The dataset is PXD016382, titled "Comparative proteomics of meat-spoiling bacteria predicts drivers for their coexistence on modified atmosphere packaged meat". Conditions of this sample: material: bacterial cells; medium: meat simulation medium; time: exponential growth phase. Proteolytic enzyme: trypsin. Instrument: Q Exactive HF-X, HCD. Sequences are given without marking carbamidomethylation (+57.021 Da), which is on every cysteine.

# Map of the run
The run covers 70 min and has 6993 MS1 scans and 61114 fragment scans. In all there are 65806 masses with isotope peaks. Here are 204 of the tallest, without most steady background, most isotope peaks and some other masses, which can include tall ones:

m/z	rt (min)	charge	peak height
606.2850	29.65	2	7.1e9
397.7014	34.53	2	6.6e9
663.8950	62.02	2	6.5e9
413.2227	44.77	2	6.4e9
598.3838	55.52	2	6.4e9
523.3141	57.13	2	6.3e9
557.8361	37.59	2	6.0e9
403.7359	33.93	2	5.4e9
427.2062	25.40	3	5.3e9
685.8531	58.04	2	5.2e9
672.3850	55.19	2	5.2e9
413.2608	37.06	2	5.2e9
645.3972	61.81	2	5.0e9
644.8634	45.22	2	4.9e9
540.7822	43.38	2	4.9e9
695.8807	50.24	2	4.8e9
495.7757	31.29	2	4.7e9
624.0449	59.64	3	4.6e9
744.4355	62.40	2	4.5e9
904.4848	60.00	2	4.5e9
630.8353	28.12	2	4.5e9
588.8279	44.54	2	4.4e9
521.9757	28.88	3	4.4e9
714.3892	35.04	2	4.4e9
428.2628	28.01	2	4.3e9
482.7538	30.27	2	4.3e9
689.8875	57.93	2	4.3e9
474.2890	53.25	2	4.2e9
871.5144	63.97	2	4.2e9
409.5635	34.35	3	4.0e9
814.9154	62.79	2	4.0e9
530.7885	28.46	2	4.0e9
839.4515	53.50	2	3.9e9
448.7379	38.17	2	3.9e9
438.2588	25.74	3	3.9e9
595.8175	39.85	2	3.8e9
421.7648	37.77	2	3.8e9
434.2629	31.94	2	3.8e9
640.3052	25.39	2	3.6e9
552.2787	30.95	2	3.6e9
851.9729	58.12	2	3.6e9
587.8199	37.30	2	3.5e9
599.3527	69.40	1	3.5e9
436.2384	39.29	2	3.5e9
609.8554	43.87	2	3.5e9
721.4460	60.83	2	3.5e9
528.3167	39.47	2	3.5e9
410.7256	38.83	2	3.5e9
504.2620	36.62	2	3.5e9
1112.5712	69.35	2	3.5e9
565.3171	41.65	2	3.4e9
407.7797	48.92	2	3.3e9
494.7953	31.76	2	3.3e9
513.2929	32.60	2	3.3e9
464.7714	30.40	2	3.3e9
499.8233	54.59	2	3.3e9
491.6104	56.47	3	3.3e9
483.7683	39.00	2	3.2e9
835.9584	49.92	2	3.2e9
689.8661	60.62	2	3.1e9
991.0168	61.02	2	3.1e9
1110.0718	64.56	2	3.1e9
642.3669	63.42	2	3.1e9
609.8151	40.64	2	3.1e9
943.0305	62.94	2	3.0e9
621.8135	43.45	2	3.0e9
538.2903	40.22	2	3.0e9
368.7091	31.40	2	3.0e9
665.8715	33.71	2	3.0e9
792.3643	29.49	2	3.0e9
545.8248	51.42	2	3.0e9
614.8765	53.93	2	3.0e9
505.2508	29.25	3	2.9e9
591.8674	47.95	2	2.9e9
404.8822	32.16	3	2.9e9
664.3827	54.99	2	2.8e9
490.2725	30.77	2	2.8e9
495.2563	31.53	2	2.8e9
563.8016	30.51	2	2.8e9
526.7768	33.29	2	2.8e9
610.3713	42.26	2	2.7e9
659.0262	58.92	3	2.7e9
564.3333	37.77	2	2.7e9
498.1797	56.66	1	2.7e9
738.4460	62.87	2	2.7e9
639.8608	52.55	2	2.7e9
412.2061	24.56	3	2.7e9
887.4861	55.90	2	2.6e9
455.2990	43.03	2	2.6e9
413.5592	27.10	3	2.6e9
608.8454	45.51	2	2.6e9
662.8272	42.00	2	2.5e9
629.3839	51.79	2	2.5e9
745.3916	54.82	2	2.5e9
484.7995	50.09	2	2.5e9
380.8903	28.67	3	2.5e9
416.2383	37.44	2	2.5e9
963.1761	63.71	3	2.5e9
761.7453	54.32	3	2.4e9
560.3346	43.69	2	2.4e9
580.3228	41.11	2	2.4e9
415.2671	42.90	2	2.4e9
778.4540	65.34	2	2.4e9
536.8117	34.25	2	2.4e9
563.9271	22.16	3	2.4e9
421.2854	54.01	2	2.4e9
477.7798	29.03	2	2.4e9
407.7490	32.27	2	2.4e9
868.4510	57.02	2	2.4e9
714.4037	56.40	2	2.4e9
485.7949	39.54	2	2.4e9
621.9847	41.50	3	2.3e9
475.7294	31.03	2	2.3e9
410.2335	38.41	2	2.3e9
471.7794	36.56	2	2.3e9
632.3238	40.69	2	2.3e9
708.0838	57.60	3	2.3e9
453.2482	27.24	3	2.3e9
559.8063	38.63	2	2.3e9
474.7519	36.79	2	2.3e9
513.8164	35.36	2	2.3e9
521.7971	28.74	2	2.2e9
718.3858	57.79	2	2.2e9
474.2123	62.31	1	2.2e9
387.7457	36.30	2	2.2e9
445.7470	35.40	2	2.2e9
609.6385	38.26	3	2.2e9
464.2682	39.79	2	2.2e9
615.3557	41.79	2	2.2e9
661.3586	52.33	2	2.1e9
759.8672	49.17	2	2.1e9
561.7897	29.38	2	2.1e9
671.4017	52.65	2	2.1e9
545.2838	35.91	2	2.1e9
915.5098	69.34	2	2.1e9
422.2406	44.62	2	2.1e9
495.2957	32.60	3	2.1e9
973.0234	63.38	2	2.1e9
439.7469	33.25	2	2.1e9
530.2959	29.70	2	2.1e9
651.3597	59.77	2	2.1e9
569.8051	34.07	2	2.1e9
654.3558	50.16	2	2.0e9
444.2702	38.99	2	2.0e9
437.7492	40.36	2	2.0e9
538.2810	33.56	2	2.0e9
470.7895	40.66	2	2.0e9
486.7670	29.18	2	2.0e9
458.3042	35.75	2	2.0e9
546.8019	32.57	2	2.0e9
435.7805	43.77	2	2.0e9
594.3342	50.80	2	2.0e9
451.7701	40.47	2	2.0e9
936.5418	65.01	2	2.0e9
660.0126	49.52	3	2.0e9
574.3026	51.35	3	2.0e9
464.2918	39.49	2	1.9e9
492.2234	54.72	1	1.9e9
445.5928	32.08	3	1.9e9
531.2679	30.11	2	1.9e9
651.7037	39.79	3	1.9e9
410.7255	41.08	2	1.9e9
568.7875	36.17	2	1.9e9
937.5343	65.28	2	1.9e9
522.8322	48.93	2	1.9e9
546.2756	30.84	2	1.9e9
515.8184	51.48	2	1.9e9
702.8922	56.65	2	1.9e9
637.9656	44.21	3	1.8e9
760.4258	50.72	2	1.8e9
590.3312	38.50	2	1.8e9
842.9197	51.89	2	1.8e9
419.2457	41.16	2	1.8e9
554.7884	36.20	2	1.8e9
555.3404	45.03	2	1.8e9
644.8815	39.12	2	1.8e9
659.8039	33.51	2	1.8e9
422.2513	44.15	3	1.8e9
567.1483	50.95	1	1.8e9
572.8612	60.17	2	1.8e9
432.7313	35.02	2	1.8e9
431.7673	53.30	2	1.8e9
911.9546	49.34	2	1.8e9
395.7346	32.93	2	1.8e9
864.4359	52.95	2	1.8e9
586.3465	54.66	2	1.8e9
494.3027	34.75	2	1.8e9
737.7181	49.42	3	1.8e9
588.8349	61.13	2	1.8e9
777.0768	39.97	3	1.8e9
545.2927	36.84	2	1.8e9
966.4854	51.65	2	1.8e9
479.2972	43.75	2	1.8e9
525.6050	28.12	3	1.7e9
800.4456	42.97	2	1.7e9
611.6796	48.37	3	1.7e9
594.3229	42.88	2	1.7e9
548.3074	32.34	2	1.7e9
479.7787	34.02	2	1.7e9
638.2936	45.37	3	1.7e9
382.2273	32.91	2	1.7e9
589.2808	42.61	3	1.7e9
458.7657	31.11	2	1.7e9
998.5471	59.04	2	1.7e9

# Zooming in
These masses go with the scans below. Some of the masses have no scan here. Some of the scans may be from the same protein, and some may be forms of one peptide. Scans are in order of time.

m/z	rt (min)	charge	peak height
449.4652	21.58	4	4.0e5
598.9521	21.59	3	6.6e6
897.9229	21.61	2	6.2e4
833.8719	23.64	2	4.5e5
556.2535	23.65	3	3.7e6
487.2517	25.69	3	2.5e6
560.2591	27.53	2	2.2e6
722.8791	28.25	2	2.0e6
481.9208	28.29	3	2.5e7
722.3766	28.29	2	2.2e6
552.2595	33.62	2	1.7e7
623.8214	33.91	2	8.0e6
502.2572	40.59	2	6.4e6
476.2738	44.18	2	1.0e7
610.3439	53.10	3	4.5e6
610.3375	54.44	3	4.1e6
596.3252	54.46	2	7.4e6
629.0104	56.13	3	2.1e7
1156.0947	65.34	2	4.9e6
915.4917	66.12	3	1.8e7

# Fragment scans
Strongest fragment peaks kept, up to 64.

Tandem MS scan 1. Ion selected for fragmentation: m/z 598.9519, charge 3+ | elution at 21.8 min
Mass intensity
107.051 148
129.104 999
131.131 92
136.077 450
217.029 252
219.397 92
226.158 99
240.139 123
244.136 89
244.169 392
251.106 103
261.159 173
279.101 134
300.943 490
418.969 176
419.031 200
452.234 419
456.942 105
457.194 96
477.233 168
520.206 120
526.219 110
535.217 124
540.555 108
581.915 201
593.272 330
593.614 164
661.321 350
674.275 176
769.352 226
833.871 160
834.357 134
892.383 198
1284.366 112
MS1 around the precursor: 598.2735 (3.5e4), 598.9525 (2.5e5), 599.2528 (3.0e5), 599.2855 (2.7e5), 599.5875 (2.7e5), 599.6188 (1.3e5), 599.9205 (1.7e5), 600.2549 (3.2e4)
Peak identities: y2 +PK at 244.169, y6 at 661.321, y8++ +NK at 452.234, y13++ at 769.352, y14++ +E at 833.871, b7 at 892.383, y1-H2O at 129.104, y2-H2O at 226.158, b2-H2O at 240.139, p-NH3+++ at 593.272
Assignment: KEFDEQN[Deamidated]NKSDSQPK
ID confidence: 85%
Protein: Stress response regulator gls24 homolog (CKN69_00100, A0A7Z8G6Y4)

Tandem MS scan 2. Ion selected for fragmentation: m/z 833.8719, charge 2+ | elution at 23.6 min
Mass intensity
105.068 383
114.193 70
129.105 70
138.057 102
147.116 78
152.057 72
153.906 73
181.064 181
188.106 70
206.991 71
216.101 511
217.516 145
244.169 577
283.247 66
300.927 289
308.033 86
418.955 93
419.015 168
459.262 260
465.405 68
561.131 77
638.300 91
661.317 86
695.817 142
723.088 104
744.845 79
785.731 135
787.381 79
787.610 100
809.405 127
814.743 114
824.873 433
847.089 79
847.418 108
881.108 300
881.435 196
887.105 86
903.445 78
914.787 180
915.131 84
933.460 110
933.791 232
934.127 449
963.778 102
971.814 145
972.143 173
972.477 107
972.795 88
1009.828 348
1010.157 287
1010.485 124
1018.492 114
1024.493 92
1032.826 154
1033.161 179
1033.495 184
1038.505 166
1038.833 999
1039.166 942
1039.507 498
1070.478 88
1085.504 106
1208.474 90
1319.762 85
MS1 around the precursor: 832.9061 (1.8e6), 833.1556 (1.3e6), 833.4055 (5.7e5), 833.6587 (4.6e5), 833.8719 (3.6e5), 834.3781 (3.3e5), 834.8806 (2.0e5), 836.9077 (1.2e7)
Peak identities: y1 +K at 147.116, y2 +P at 244.169, y4 +SQ at 459.262, y6 +SD at 661.317, y9 +N[Deamidated]NK at 1018.492, y11++ +EQ at 638.300, y12++ +D at 695.817, b10 at 1208.474, y1-H2O at 129.105, p-H2O++ at 824.873
Assignment: EFDEQN[Deamidated]NKSDSQPK
ID confidence: 50%
Could also be: EFDEQNN[Deamidated]KSDSQPK, probability 45%
Protein: Stress response regulator gls24 homolog (CKN69_00100, A0A7Z8G6Y4)

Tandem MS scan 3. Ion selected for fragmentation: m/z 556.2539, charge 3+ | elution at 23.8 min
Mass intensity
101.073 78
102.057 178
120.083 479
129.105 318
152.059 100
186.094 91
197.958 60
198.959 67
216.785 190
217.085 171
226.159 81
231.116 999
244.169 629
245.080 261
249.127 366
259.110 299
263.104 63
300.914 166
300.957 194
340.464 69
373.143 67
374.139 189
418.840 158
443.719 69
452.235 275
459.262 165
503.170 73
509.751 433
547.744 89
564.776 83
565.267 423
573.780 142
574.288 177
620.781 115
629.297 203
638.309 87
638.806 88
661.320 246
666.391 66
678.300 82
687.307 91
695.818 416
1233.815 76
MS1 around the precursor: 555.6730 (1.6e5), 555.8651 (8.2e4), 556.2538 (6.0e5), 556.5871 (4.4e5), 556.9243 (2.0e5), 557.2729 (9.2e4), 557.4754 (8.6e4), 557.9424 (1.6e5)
Against scan 1, this peptide measures about 128.09 Da lighter. The peaks in common include scan 1's y2, y6 and y8++.
Peak identities: y2 +PK at 244.169, y4 +SQ at 459.262, y5 +D at 574.288, y6 +S at 661.320, y8++ +NK at 452.235, y9++ +N[Deamidated] at 509.751, y10++ +Q at 573.780, y11++ +E at 638.309, y12++ +D at 695.818, y1-H2O at 129.105, y2-H2O at 226.159, y8-NH3++ at 443.719, y10-H2O++ at 564.776, y10-NH3++ at 565.267, y11-H2O++ at 629.297, y12-NH3++ at 687.307, b2-H2O at 259.110, b3-H2O at 374.139, a1 at 102.057, a2 at 249.127, int. DE-CO at 217.085, int. DE at 245.080, int. FD at 263.104, int. DEQ at 373.143, imm(Q) at 101.073, imm(F) at 120.083, y11++ isotope at 638.806
Assignment: EFDEQN[Deamidated]NKSDSQPK
ID confidence: 85%
Could also be: EFDEQNN[Deamidated]KSDSQPK, probability 10%
Protein: Stress response regulator gls24 homolog (CKN69_00100, A0A7Z8G6Y4)

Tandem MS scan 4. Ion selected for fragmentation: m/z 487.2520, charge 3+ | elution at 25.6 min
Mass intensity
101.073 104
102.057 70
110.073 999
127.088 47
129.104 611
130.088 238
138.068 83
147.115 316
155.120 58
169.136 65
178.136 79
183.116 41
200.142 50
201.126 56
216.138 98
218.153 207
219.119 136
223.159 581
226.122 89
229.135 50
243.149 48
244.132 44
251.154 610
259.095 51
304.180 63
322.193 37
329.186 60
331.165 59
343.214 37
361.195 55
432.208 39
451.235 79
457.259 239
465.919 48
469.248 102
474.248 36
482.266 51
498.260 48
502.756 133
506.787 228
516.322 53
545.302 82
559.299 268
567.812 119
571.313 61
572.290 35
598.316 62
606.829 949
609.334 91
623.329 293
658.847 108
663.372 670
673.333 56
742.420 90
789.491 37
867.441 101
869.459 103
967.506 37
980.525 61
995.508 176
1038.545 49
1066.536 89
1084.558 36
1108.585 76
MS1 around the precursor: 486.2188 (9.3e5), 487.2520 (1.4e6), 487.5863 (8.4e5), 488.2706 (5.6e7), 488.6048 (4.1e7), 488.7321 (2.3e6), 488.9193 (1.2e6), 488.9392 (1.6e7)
Peak identities: y4 at 457.259, y5 +D at 572.290, y6 +T at 673.333, y8 +PV at 869.459, y9-NH3 at 980.525, y11-H2O++ at 598.316, a2 at 219.119
Assignment: M[Oxidation]VTDKPVTDPQGR
ID confidence: 90%
Protein: Gluconokinase (gntK, A0A7Z8CZ53)

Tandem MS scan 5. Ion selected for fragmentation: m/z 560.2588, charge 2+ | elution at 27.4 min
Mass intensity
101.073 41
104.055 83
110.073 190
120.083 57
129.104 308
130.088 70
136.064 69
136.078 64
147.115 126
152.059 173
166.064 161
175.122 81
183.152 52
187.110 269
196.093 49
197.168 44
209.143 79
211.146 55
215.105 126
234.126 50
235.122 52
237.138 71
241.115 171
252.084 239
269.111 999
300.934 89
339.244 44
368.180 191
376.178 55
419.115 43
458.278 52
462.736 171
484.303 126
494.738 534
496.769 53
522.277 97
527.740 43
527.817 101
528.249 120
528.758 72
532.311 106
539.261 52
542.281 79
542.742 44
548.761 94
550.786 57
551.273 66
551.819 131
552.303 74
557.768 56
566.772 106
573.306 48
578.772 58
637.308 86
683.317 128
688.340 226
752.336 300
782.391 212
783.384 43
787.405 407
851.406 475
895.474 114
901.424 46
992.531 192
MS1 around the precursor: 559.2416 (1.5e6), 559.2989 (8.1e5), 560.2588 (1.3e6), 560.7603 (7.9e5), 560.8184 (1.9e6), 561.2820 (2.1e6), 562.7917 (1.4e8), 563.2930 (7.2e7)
Peak identities: y1 +R at 175.122, y4 +VM[Oxidation]T at 522.277, y5 +D at 637.308, y6 +D at 752.336, y7 +V at 851.406, y8++ +H at 494.738, b2 +MH at 269.111, b3 +V at 368.180, y4-CH4SO at 458.278, y5-CH4SO at 573.306, y6-CH4SO at 688.340, y7-CH4SO at 787.405, y8-CH4SO++ at 462.736, a2 at 241.115, imm(M) at 104.055, imm(H) at 110.073
Assignment: MHVDDVM[Oxidation]TR
ID confidence: 99%
Protein: Stress response regulator gls24 homolog (CKN69_00100, A0A7Z8G6Y4)

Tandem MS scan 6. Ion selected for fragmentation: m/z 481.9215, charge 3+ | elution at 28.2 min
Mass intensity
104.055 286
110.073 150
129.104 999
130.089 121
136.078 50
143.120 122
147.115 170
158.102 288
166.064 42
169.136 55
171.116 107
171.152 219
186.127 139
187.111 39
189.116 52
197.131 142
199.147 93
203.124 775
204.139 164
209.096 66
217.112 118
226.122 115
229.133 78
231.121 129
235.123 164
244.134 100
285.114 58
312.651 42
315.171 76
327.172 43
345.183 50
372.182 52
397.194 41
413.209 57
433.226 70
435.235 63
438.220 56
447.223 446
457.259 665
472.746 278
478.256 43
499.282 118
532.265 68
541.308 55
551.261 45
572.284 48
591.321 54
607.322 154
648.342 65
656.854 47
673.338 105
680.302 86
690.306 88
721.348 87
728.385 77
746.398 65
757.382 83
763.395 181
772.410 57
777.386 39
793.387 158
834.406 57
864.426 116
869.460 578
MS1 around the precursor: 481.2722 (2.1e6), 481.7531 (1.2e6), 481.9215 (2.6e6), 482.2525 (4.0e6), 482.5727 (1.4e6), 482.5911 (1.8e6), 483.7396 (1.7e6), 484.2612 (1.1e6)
Against scan 4, this peptide measures about 15.99 Da lighter. The peaks in common include scan 4's y4, y5, y6 and y8.
Peak identities: y4 at 457.259, y4++ at 229.133, y5 +D at 572.284, y6 +T at 673.338, y7 +V at 772.410, y8 +P at 869.460, y8++ at 435.235, y9++ +K at 499.282, y11++ +TD at 607.322, y12++ +V at 656.854, b2 +MV at 231.121, y12-NH3++ at 648.342, a2 at 203.124, int. TDK-H2O at 327.172, int. TDK at 345.183, int. PVTD at 413.209, imm(M) at 104.055
Assignment: MVTDKPVTDPQGR
ID confidence: 99%
Protein: Gluconokinase (gntK, A0A7Z8CZ53)

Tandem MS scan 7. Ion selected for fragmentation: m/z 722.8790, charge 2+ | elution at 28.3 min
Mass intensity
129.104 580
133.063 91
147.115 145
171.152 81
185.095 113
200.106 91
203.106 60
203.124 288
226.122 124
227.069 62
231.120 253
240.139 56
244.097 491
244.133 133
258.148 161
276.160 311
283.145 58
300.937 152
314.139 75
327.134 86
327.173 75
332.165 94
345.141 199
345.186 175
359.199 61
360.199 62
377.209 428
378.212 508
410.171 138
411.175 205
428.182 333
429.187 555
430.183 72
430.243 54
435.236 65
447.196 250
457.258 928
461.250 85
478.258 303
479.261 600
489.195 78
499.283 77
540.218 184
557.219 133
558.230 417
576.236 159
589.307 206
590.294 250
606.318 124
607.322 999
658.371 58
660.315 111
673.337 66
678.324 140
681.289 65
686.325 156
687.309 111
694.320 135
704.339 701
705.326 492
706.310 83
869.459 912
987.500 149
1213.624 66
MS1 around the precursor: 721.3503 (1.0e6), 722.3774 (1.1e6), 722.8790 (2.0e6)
Peak identities: y3 +QGR at 360.199, y4 +P at 457.258, y6 +TD at 673.337, y8 +PV at 869.459, y8++ at 435.236, y9++ +K at 499.283, y11 +TD at 1213.624, y11++ at 607.322, b2 +MV at 231.120, b3 +T at 332.165, b4 +D at 447.196, b9 at 987.500, b4-H2O at 429.187, b7-H2O++ at 377.209, a2 at 203.124, int. PQG at 283.145, int. TDP at 314.139
Assignment: MVTDKPVTDPQGR selected as M+1
ID confidence: 99%
Protein: Gluconokinase (gntK, A0A7Z8CZ53)

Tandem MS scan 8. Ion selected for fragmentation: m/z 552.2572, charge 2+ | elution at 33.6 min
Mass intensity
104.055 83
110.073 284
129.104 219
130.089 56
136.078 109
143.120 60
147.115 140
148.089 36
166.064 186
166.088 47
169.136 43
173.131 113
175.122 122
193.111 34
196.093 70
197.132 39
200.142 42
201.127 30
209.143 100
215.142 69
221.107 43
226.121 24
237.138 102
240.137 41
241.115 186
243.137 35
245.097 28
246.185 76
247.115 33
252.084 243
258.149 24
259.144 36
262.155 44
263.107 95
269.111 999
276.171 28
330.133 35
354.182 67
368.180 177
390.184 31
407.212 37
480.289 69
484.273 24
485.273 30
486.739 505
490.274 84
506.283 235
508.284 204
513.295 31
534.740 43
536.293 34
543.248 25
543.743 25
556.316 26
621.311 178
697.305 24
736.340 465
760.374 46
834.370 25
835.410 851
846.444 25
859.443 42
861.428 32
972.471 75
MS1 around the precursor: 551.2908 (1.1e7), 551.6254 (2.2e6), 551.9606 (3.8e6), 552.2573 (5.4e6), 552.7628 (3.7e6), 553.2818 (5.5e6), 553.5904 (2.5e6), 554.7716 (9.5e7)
Compared with scan 5, this peptide measures about 16.00 Da lighter. The peaks in common include scan 5's b2, b3 and y1. Moved by the same mass, divided by the ion's charge: that scan's y4 to 506.283, y5 to 621.311, y6 to 736.340, y7 to 835.410, y8++ to 486.739.
Peak identities: y1 +R at 175.122, y2 +T at 276.171, y3 +M at 407.212, y4 +V at 506.283, y5 +D at 621.311, y6 +D at 736.340, y7 +V at 835.410, y8 +H at 972.471, y8++ at 486.739, b2 +MH at 269.111, b3 +V at 368.180, b6 +DDV at 697.305, y2-NH3 at 259.144, y3-NH3 at 390.184, a2 at 241.115, p-NH3++ at 543.743, int. HV-CO at 209.143, int. HV at 237.138, int. VDD at 330.133, imm(M) at 104.055, imm(H) at 110.073
Assignment: MHVDDVMTR
ID confidence: 99%
Protein: Stress response regulator gls24 homolog (CKN69_00100, A0A7Z8G6Y4)

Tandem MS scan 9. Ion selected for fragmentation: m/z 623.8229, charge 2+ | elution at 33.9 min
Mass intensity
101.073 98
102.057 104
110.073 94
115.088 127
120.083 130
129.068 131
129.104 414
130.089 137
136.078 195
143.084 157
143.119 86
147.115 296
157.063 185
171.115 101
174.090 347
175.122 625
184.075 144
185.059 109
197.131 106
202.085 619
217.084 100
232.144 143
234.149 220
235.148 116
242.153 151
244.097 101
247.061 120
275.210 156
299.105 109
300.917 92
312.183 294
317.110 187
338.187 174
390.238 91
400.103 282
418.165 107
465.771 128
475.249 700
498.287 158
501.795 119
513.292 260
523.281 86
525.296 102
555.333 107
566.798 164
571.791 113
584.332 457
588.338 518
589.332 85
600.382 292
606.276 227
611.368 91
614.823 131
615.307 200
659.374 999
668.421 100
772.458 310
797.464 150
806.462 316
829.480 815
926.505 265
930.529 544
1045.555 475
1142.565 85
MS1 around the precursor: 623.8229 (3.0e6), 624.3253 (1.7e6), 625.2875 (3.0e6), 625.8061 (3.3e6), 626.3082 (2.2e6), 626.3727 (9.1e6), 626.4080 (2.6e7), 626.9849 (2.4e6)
Peak identities: y1 +R at 175.122, y2 +H at 312.183, y3 +Y at 475.249, y4 +I at 588.338, y5 +A at 659.374, y6 +L at 772.458, y7 +G at 829.480, y8 +T at 930.529, y8++ at 465.771, y9 +D at 1045.555, y9++ at 523.281, y10++ +S at 566.798, b2 +NS at 202.085, b4 +DT at 418.165, b2-H2O at 184.075, b2-NH3 at 185.059, b3-H2O at 299.105, a2 at 174.090, p-H2O++ at 614.823, p-NH3++ at 615.307, int. GL-CO at 143.119, int. GL at 171.115, int. DT at 217.084, int. GLA at 242.153, imm(H) at 110.073, imm(Y) at 136.078
Assignment: NSDTGLAIYHR
ID confidence: 99%
Protein: Gluconokinase (gntK, A0A7Z8CZ53)

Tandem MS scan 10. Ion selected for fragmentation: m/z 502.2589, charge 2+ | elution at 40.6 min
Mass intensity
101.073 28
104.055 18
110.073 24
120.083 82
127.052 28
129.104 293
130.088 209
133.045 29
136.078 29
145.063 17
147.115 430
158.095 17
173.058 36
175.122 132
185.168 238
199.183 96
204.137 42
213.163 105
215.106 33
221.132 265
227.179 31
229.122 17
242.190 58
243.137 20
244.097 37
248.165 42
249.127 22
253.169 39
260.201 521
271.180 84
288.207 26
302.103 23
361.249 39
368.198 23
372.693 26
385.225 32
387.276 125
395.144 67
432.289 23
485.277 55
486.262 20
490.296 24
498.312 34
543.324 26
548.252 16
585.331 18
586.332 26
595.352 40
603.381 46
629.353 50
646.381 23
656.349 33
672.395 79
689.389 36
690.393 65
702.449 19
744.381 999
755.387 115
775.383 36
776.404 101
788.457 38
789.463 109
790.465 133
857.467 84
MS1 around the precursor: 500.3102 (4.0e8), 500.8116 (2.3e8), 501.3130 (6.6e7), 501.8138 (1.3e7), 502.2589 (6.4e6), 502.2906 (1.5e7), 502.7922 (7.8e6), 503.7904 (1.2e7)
Peak identities: y1 +K at 147.115, y2 +T at 248.165, y3 +L at 361.249, y4 +A at 432.289, y5 +Y at 595.352, y6 +C at 755.387, b2 +TF at 249.127, y1-H2O at 129.104, y1-NH3 at 130.088, a2 at 221.132, int. CYA at 395.144, imm(F) at 120.083, imm(C(cam)) at 133.045, imm(Y) at 136.078
Assignment: TFCYALTK
ID confidence: 99%
Protein: Gluconokinase (gntK, A0A7Z8CZ53)
Probable second peptide in the scan: LRDLMDIK (2+), giving y2 at 260.201, b3 at 385.225, b4 at 498.312, b5 at 629.353, b6 at 744.381, b7 at 857.467

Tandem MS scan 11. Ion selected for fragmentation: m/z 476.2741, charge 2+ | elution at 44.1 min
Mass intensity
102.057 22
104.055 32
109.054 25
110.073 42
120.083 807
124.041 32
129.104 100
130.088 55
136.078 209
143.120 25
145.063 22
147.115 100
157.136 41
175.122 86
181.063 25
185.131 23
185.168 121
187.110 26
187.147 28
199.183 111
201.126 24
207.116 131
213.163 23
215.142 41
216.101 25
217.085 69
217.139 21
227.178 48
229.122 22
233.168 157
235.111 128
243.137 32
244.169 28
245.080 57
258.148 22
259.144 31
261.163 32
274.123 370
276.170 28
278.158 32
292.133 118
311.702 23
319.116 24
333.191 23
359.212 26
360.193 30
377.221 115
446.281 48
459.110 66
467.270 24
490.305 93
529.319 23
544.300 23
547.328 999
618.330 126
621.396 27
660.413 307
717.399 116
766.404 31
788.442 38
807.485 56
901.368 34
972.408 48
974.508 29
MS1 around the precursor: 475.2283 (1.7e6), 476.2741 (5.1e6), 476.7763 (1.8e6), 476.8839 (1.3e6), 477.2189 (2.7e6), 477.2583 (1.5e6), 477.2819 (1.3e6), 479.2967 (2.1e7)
Peak identities: y1 +R at 175.122, y2 +T at 276.170, y3 +T at 377.221, y4 +L at 490.305, y5 +G at 547.328, y6 +I at 660.413, y7 +F at 807.485, b2 +GS at 145.063, b3 +F at 292.133, y2-NH3 at 259.144, y3-H2O at 359.212, y3-NH3 at 360.193, y5-H2O at 529.319, b3-H2O at 274.123, p-H2O++ at 467.270, int. LT-CO at 187.147, int. SF-CO at 207.116, int. LT at 215.142, int. FI-CO at 233.168, int. SF at 235.111, int. FI at 261.163, imm(F) at 120.083
Assignment: GSFIGLTTR
ID confidence: 99%
Protein: Gluconokinase (gntK, A0A7Z8CZ53)

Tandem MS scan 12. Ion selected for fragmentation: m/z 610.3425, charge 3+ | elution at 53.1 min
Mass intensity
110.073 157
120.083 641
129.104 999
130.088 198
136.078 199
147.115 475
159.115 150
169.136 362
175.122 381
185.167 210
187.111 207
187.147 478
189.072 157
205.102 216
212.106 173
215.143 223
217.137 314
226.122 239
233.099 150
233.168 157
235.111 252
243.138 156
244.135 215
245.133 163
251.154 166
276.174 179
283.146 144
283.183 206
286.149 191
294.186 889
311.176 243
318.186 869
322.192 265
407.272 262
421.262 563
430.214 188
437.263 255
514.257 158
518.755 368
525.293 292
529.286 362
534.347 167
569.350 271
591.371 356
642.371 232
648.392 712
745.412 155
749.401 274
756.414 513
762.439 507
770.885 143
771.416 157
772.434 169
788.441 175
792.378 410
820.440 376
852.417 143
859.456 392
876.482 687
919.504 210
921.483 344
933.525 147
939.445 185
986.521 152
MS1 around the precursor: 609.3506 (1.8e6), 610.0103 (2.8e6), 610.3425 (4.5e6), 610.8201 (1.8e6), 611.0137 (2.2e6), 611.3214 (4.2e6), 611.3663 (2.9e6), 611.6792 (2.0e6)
Peak identities: y1 +R at 175.122, y2 +F at 322.192, y3 +V at 421.262, y4 +I at 534.347, y5 +G at 591.371, y6 +G at 648.392, y7 +N at 762.439, y8 +N at 876.482, b2 +DK at 244.135, b3 +W at 430.214, b4 +V at 529.286, b5 +I at 642.371, b7 +GG at 756.414, y7-NH3 at 745.412, y8-NH3 at 859.456, b2-H2O at 226.122, int. GGP at 212.106, int. PVN at 311.176, imm(F) at 120.083
Assignment: DKWVIGGPVNNGGIVFR selected as M+1
ID confidence: 99%
Protein: Gluconokinase (gntK, A0A7Z8CZ53)

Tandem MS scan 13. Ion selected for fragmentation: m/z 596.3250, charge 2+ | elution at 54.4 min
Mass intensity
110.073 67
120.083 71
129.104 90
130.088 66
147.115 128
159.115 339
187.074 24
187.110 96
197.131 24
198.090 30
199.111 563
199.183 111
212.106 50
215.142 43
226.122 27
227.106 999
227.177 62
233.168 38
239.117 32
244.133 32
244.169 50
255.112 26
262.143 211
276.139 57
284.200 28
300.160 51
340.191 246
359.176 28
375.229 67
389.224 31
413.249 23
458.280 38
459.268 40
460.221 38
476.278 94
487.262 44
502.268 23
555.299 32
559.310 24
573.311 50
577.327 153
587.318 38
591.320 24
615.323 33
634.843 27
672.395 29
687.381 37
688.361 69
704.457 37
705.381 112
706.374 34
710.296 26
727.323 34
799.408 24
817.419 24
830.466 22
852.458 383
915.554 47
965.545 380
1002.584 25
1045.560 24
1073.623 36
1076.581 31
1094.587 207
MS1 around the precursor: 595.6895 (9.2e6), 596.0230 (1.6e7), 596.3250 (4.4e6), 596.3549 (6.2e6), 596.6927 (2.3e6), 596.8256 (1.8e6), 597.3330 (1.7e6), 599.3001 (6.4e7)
Peak identities: y1 +K at 147.115, y2 +D at 262.143, y3 +I at 375.229, y4 +T at 476.278, y5 +T at 577.327, y6 +Q at 705.381, y7 +F at 852.458, y8 +I at 965.545, y9 +E at 1094.587, b2 +PE at 227.106, b3 +I at 340.191, b4 +F at 487.262, b5 +Q at 615.323, b7 +TT at 817.419, y1-H2O at 129.104, y1-NH3 at 130.088, y2-H2O at 244.133, y6-H2O at 687.381, y6-NH3 at 688.361, y9-H2O at 1076.581, b7-H2O at 799.408, a2 at 199.111, a4 at 459.268, p-H2O++ at 587.318, int. TI-H2O at 197.131, int. TI at 215.142, int. FQ at 276.139, int. IFQ at 389.224, imm(F) at 120.083
Assignment: PEIFQTTIDK
ID confidence: 99%
Protein: Stress response regulator gls24 homolog (CKN69_00100, A0A7Z8G6Y4)

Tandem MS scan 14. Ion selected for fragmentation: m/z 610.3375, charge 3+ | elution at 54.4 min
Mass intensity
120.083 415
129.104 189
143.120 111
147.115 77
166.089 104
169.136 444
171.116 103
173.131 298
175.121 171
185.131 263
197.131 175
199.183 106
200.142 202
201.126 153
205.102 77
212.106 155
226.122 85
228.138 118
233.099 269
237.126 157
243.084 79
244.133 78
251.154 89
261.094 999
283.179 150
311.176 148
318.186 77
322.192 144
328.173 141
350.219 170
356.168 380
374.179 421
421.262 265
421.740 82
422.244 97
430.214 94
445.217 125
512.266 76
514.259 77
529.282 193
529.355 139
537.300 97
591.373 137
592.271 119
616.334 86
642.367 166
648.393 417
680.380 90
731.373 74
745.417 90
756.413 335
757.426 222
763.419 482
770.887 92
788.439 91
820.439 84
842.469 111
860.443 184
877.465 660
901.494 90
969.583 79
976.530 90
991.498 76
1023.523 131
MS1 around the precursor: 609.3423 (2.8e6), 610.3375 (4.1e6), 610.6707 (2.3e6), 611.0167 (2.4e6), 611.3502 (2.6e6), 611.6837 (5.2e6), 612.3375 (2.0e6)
Peak identities: y1 +R at 175.121, y2 +F at 322.192, y3 +V at 421.262, y5 +GI at 591.373, y6 +G at 648.393, y7 +N[Deamidated] at 763.419, y8 +N at 877.465, y9 +V at 976.530, y10++ +P at 537.300, b2 +DK at 244.133, b3 +W at 430.214, b4 +V at 529.282, b5 +I at 642.367, b7 +GG at 756.413, y8-NH3 at 860.443, b2-H2O at 226.122, int. GGP at 212.106, int. IGG at 228.138, int. PVN at 311.176, imm(F) at 120.083
Assignment: DKWVIGGPVNN[Deamidated]GGIVFR
ID confidence: 99%
Protein: Gluconokinase (gntK, A0A7Z8CZ53)

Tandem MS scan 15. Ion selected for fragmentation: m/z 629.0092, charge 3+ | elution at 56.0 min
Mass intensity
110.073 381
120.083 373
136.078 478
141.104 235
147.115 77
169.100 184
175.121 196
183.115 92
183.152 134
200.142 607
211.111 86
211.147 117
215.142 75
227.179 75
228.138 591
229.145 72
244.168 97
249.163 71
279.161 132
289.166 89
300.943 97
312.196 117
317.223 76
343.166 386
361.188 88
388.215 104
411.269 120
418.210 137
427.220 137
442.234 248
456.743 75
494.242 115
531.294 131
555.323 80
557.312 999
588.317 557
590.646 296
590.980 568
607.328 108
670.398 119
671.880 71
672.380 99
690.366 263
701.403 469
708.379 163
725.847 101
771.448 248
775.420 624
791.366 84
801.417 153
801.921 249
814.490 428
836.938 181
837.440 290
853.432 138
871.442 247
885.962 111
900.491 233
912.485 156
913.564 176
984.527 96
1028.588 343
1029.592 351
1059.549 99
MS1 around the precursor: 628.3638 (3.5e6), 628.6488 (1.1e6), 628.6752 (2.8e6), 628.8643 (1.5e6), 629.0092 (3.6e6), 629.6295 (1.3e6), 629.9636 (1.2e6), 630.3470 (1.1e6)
Peak identities: y1 +R at 175.121, y3 +GE at 361.188, y4 +G at 418.210, y5 +L at 531.294, y7 +PF at 775.420, y7++ at 388.215, y8 +H at 912.485, y8++ at 456.743, y9 +F at 1059.549, y12++ +GLL at 671.880, y15++ +GSD at 801.417, y16++ +A at 836.938, y17+++ +P at 590.646, b2 +IP at 211.147, a2 at 183.152, int. LGG at 228.138, imm(H) at 110.073, imm(F) at 120.083, y17+++ isotope at 590.980, y12++ isotope at 672.380, y15++ isotope at 801.921, y16++ isotope at 837.440
Assignment: IPAGSDGLLFHPFLGGER selected as M+2
ID confidence: 99%
Protein: Gluconokinase (gntK, A0A7Z8CZ53)
Probable second peptide in the scan: HDQILTYIETLPVGER (3+), giving b4 at 494.242, y5 at 557.312, b5 at 607.328, y6 at 670.398, b6 at 708.379, y7 at 771.448, b7 at 871.442, y8 at 900.491, b8 at 984.527

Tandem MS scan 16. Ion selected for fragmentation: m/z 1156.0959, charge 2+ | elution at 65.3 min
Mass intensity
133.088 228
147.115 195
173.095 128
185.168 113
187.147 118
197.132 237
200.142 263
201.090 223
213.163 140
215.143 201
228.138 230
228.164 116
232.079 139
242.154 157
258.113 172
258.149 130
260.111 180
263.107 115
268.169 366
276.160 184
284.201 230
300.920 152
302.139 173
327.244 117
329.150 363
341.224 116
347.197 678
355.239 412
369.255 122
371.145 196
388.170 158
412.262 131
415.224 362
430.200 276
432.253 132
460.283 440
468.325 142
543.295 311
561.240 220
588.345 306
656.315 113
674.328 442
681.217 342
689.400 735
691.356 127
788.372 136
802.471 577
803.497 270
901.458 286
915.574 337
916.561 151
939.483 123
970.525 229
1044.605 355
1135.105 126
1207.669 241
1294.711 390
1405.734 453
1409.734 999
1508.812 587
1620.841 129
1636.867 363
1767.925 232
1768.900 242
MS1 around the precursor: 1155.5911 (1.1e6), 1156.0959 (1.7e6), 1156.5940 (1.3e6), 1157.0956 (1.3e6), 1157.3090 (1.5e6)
Peak identities: y1 +K at 147.115, y2 +E at 276.160, y3 +A at 347.197, y4 +I at 460.283, y5 +Q at 588.345, y6 +T at 689.400, y7 +L at 802.471, y8 +I at 915.574, y9 +E at 1044.605, y10 +Y at 1207.669, y11 +S at 1294.711, y12 +D at 1409.734, y13 +V at 1508.812, y14 +Q at 1636.867, y15 +M at 1767.925, b2 +IT at 215.143, b4 +AE at 415.224, b5 +Q at 543.295, b6 +M at 674.328, b8 +QV at 901.458, y2-H2O at 258.149, y16-H2O++ at 939.483, b2-H2O at 197.132, b3-H2O at 268.169, b6-H2O at 656.315, a2 at 187.147, int. TA at 173.095, int. QV-CO at 200.142, int. AE at 201.090, int. QV at 228.138, int. QI at 242.154, int. EQ at 258.113, int. QM at 260.111, int. TAE at 302.139, int. AEQ at 329.150, int. QMQ at 388.170, int. TAEQ at 430.200
Assignment: ITAEQMQVDSYEILTQIAEK selected as M+1
ID confidence: 99%
Protein: Gluconokinase (gntK, A0A7Z8CZ53)

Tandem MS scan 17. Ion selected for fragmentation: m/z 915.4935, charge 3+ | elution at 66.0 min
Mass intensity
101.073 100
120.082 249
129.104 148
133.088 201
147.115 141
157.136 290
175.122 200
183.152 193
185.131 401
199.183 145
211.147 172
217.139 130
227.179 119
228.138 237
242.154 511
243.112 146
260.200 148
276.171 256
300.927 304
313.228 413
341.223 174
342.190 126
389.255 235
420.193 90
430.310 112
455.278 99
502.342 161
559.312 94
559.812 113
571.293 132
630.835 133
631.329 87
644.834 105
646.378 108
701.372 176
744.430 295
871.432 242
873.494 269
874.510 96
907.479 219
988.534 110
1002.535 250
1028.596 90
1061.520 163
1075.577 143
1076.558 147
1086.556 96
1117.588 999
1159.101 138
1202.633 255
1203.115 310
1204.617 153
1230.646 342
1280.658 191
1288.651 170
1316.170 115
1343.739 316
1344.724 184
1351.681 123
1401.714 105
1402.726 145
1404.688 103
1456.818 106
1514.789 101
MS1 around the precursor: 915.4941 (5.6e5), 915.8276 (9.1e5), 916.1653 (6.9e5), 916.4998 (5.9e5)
Peak identities: y1 +R at 175.122, y2 +T at 276.171, y3 +L at 389.255, y4 +L at 502.342, y7 +ENQ at 873.494, y8 +E at 1002.535, y10 +LD at 1230.646, y11 +L at 1343.739, y12 +I at 1456.818, y20++ at 1159.101, y21++ +S at 1202.633, y23++ +GV at 1280.658, y24++ +A at 1316.170, b2 +IA at 185.131, b3 +G at 242.154, b4 +V at 341.223, b13 at 1288.651, b13++ at 644.834, b14 +I at 1401.714, b14++ at 701.372, y19-H2O++ at 1076.558, a2 at 157.136, a4 at 313.228, int. LI-CO at 199.183, int. LI at 227.179, int. AGV at 228.138, int. NQ at 243.112, imm(Q) at 101.073, imm(F) at 120.082, b14 isotope at 1402.726
Assignment: IAGVSFSSAMHSLILLDEENQLLTR
ID confidence: 99%
Protein: Gluconokinase (gntK, A0A7Z8CZ53)

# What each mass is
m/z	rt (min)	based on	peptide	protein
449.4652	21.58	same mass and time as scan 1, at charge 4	KEFDEQN[Deamidated]NKSDSQPK	Stress response regulator gls24 homolog (A0A7Z8G6Y4)
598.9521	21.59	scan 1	KEFDEQN[Deamidated]NKSDSQPK	Stress response regulator gls24 homolog (A0A7Z8G6Y4)
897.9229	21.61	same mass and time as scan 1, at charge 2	KEFDEQN[Deamidated]NKSDSQPK	Stress response regulator gls24 homolog (A0A7Z8G6Y4)
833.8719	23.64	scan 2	EFDEQN[Deamidated]NKSDSQPK (site uncertain)	Stress response regulator gls24 homolog (A0A7Z8G6Y4)
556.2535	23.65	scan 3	EFDEQN[Deamidated]NKSDSQPK (site uncertain)	Stress response regulator gls24 homolog (A0A7Z8G6Y4)
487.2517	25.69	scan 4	M[Oxidation]VTDKPVTDPQGR	gntK
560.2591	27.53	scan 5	MHVDDVM[Oxidation]TR	Stress response regulator gls24 homolog (A0A7Z8G6Y4)
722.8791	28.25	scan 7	MVTDKPVTDPQGR selected as M+1	gntK
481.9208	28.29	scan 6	MVTDKPVTDPQGR	gntK
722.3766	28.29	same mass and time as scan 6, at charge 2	MVTDKPVTDPQGR	gntK
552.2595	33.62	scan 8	MHVDDVMTR	Stress response regulator gls24 homolog (A0A7Z8G6Y4)
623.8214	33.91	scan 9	NSDTGLAIYHR	gntK
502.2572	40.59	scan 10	TFCYALTK	gntK
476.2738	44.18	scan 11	GSFIGLTTR	gntK
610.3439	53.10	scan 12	DKWVIGGPVNNGGIVFR selected as M+1	gntK
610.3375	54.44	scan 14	DKWVIGGPVNN[Deamidated]GGIVFR	gntK
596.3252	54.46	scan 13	PEIFQTTIDK	Stress response regulator gls24 homolog (A0A7Z8G6Y4)
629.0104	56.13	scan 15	IPAGSDGLLFHPFLGGER selected as M+2	gntK
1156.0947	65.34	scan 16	ITAEQMQVDSYEILTQIAEK selected as M+1	gntK
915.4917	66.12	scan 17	IAGVSFSSAMHSLILLDEENQLLTR	gntK

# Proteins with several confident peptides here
- Scans 1, 2, 3, 5, 8 and 13: 4 peptides of Stress response regulator gls24 homolog (CKN69_00100, A0A7Z8G6Y4). These scans cover residues 97-106 and 124-147 of its 165 residues.
- Scans 4, 6, 7, 9, 10, 11, 12, 14, 15, 16 and 17: 8 peptides of Gluconokinase (gntK, A0A7Z8CZ53). These scans cover residues 73-97, 115-125, 269-306, 318-355 and 365-373 of its 512 residues.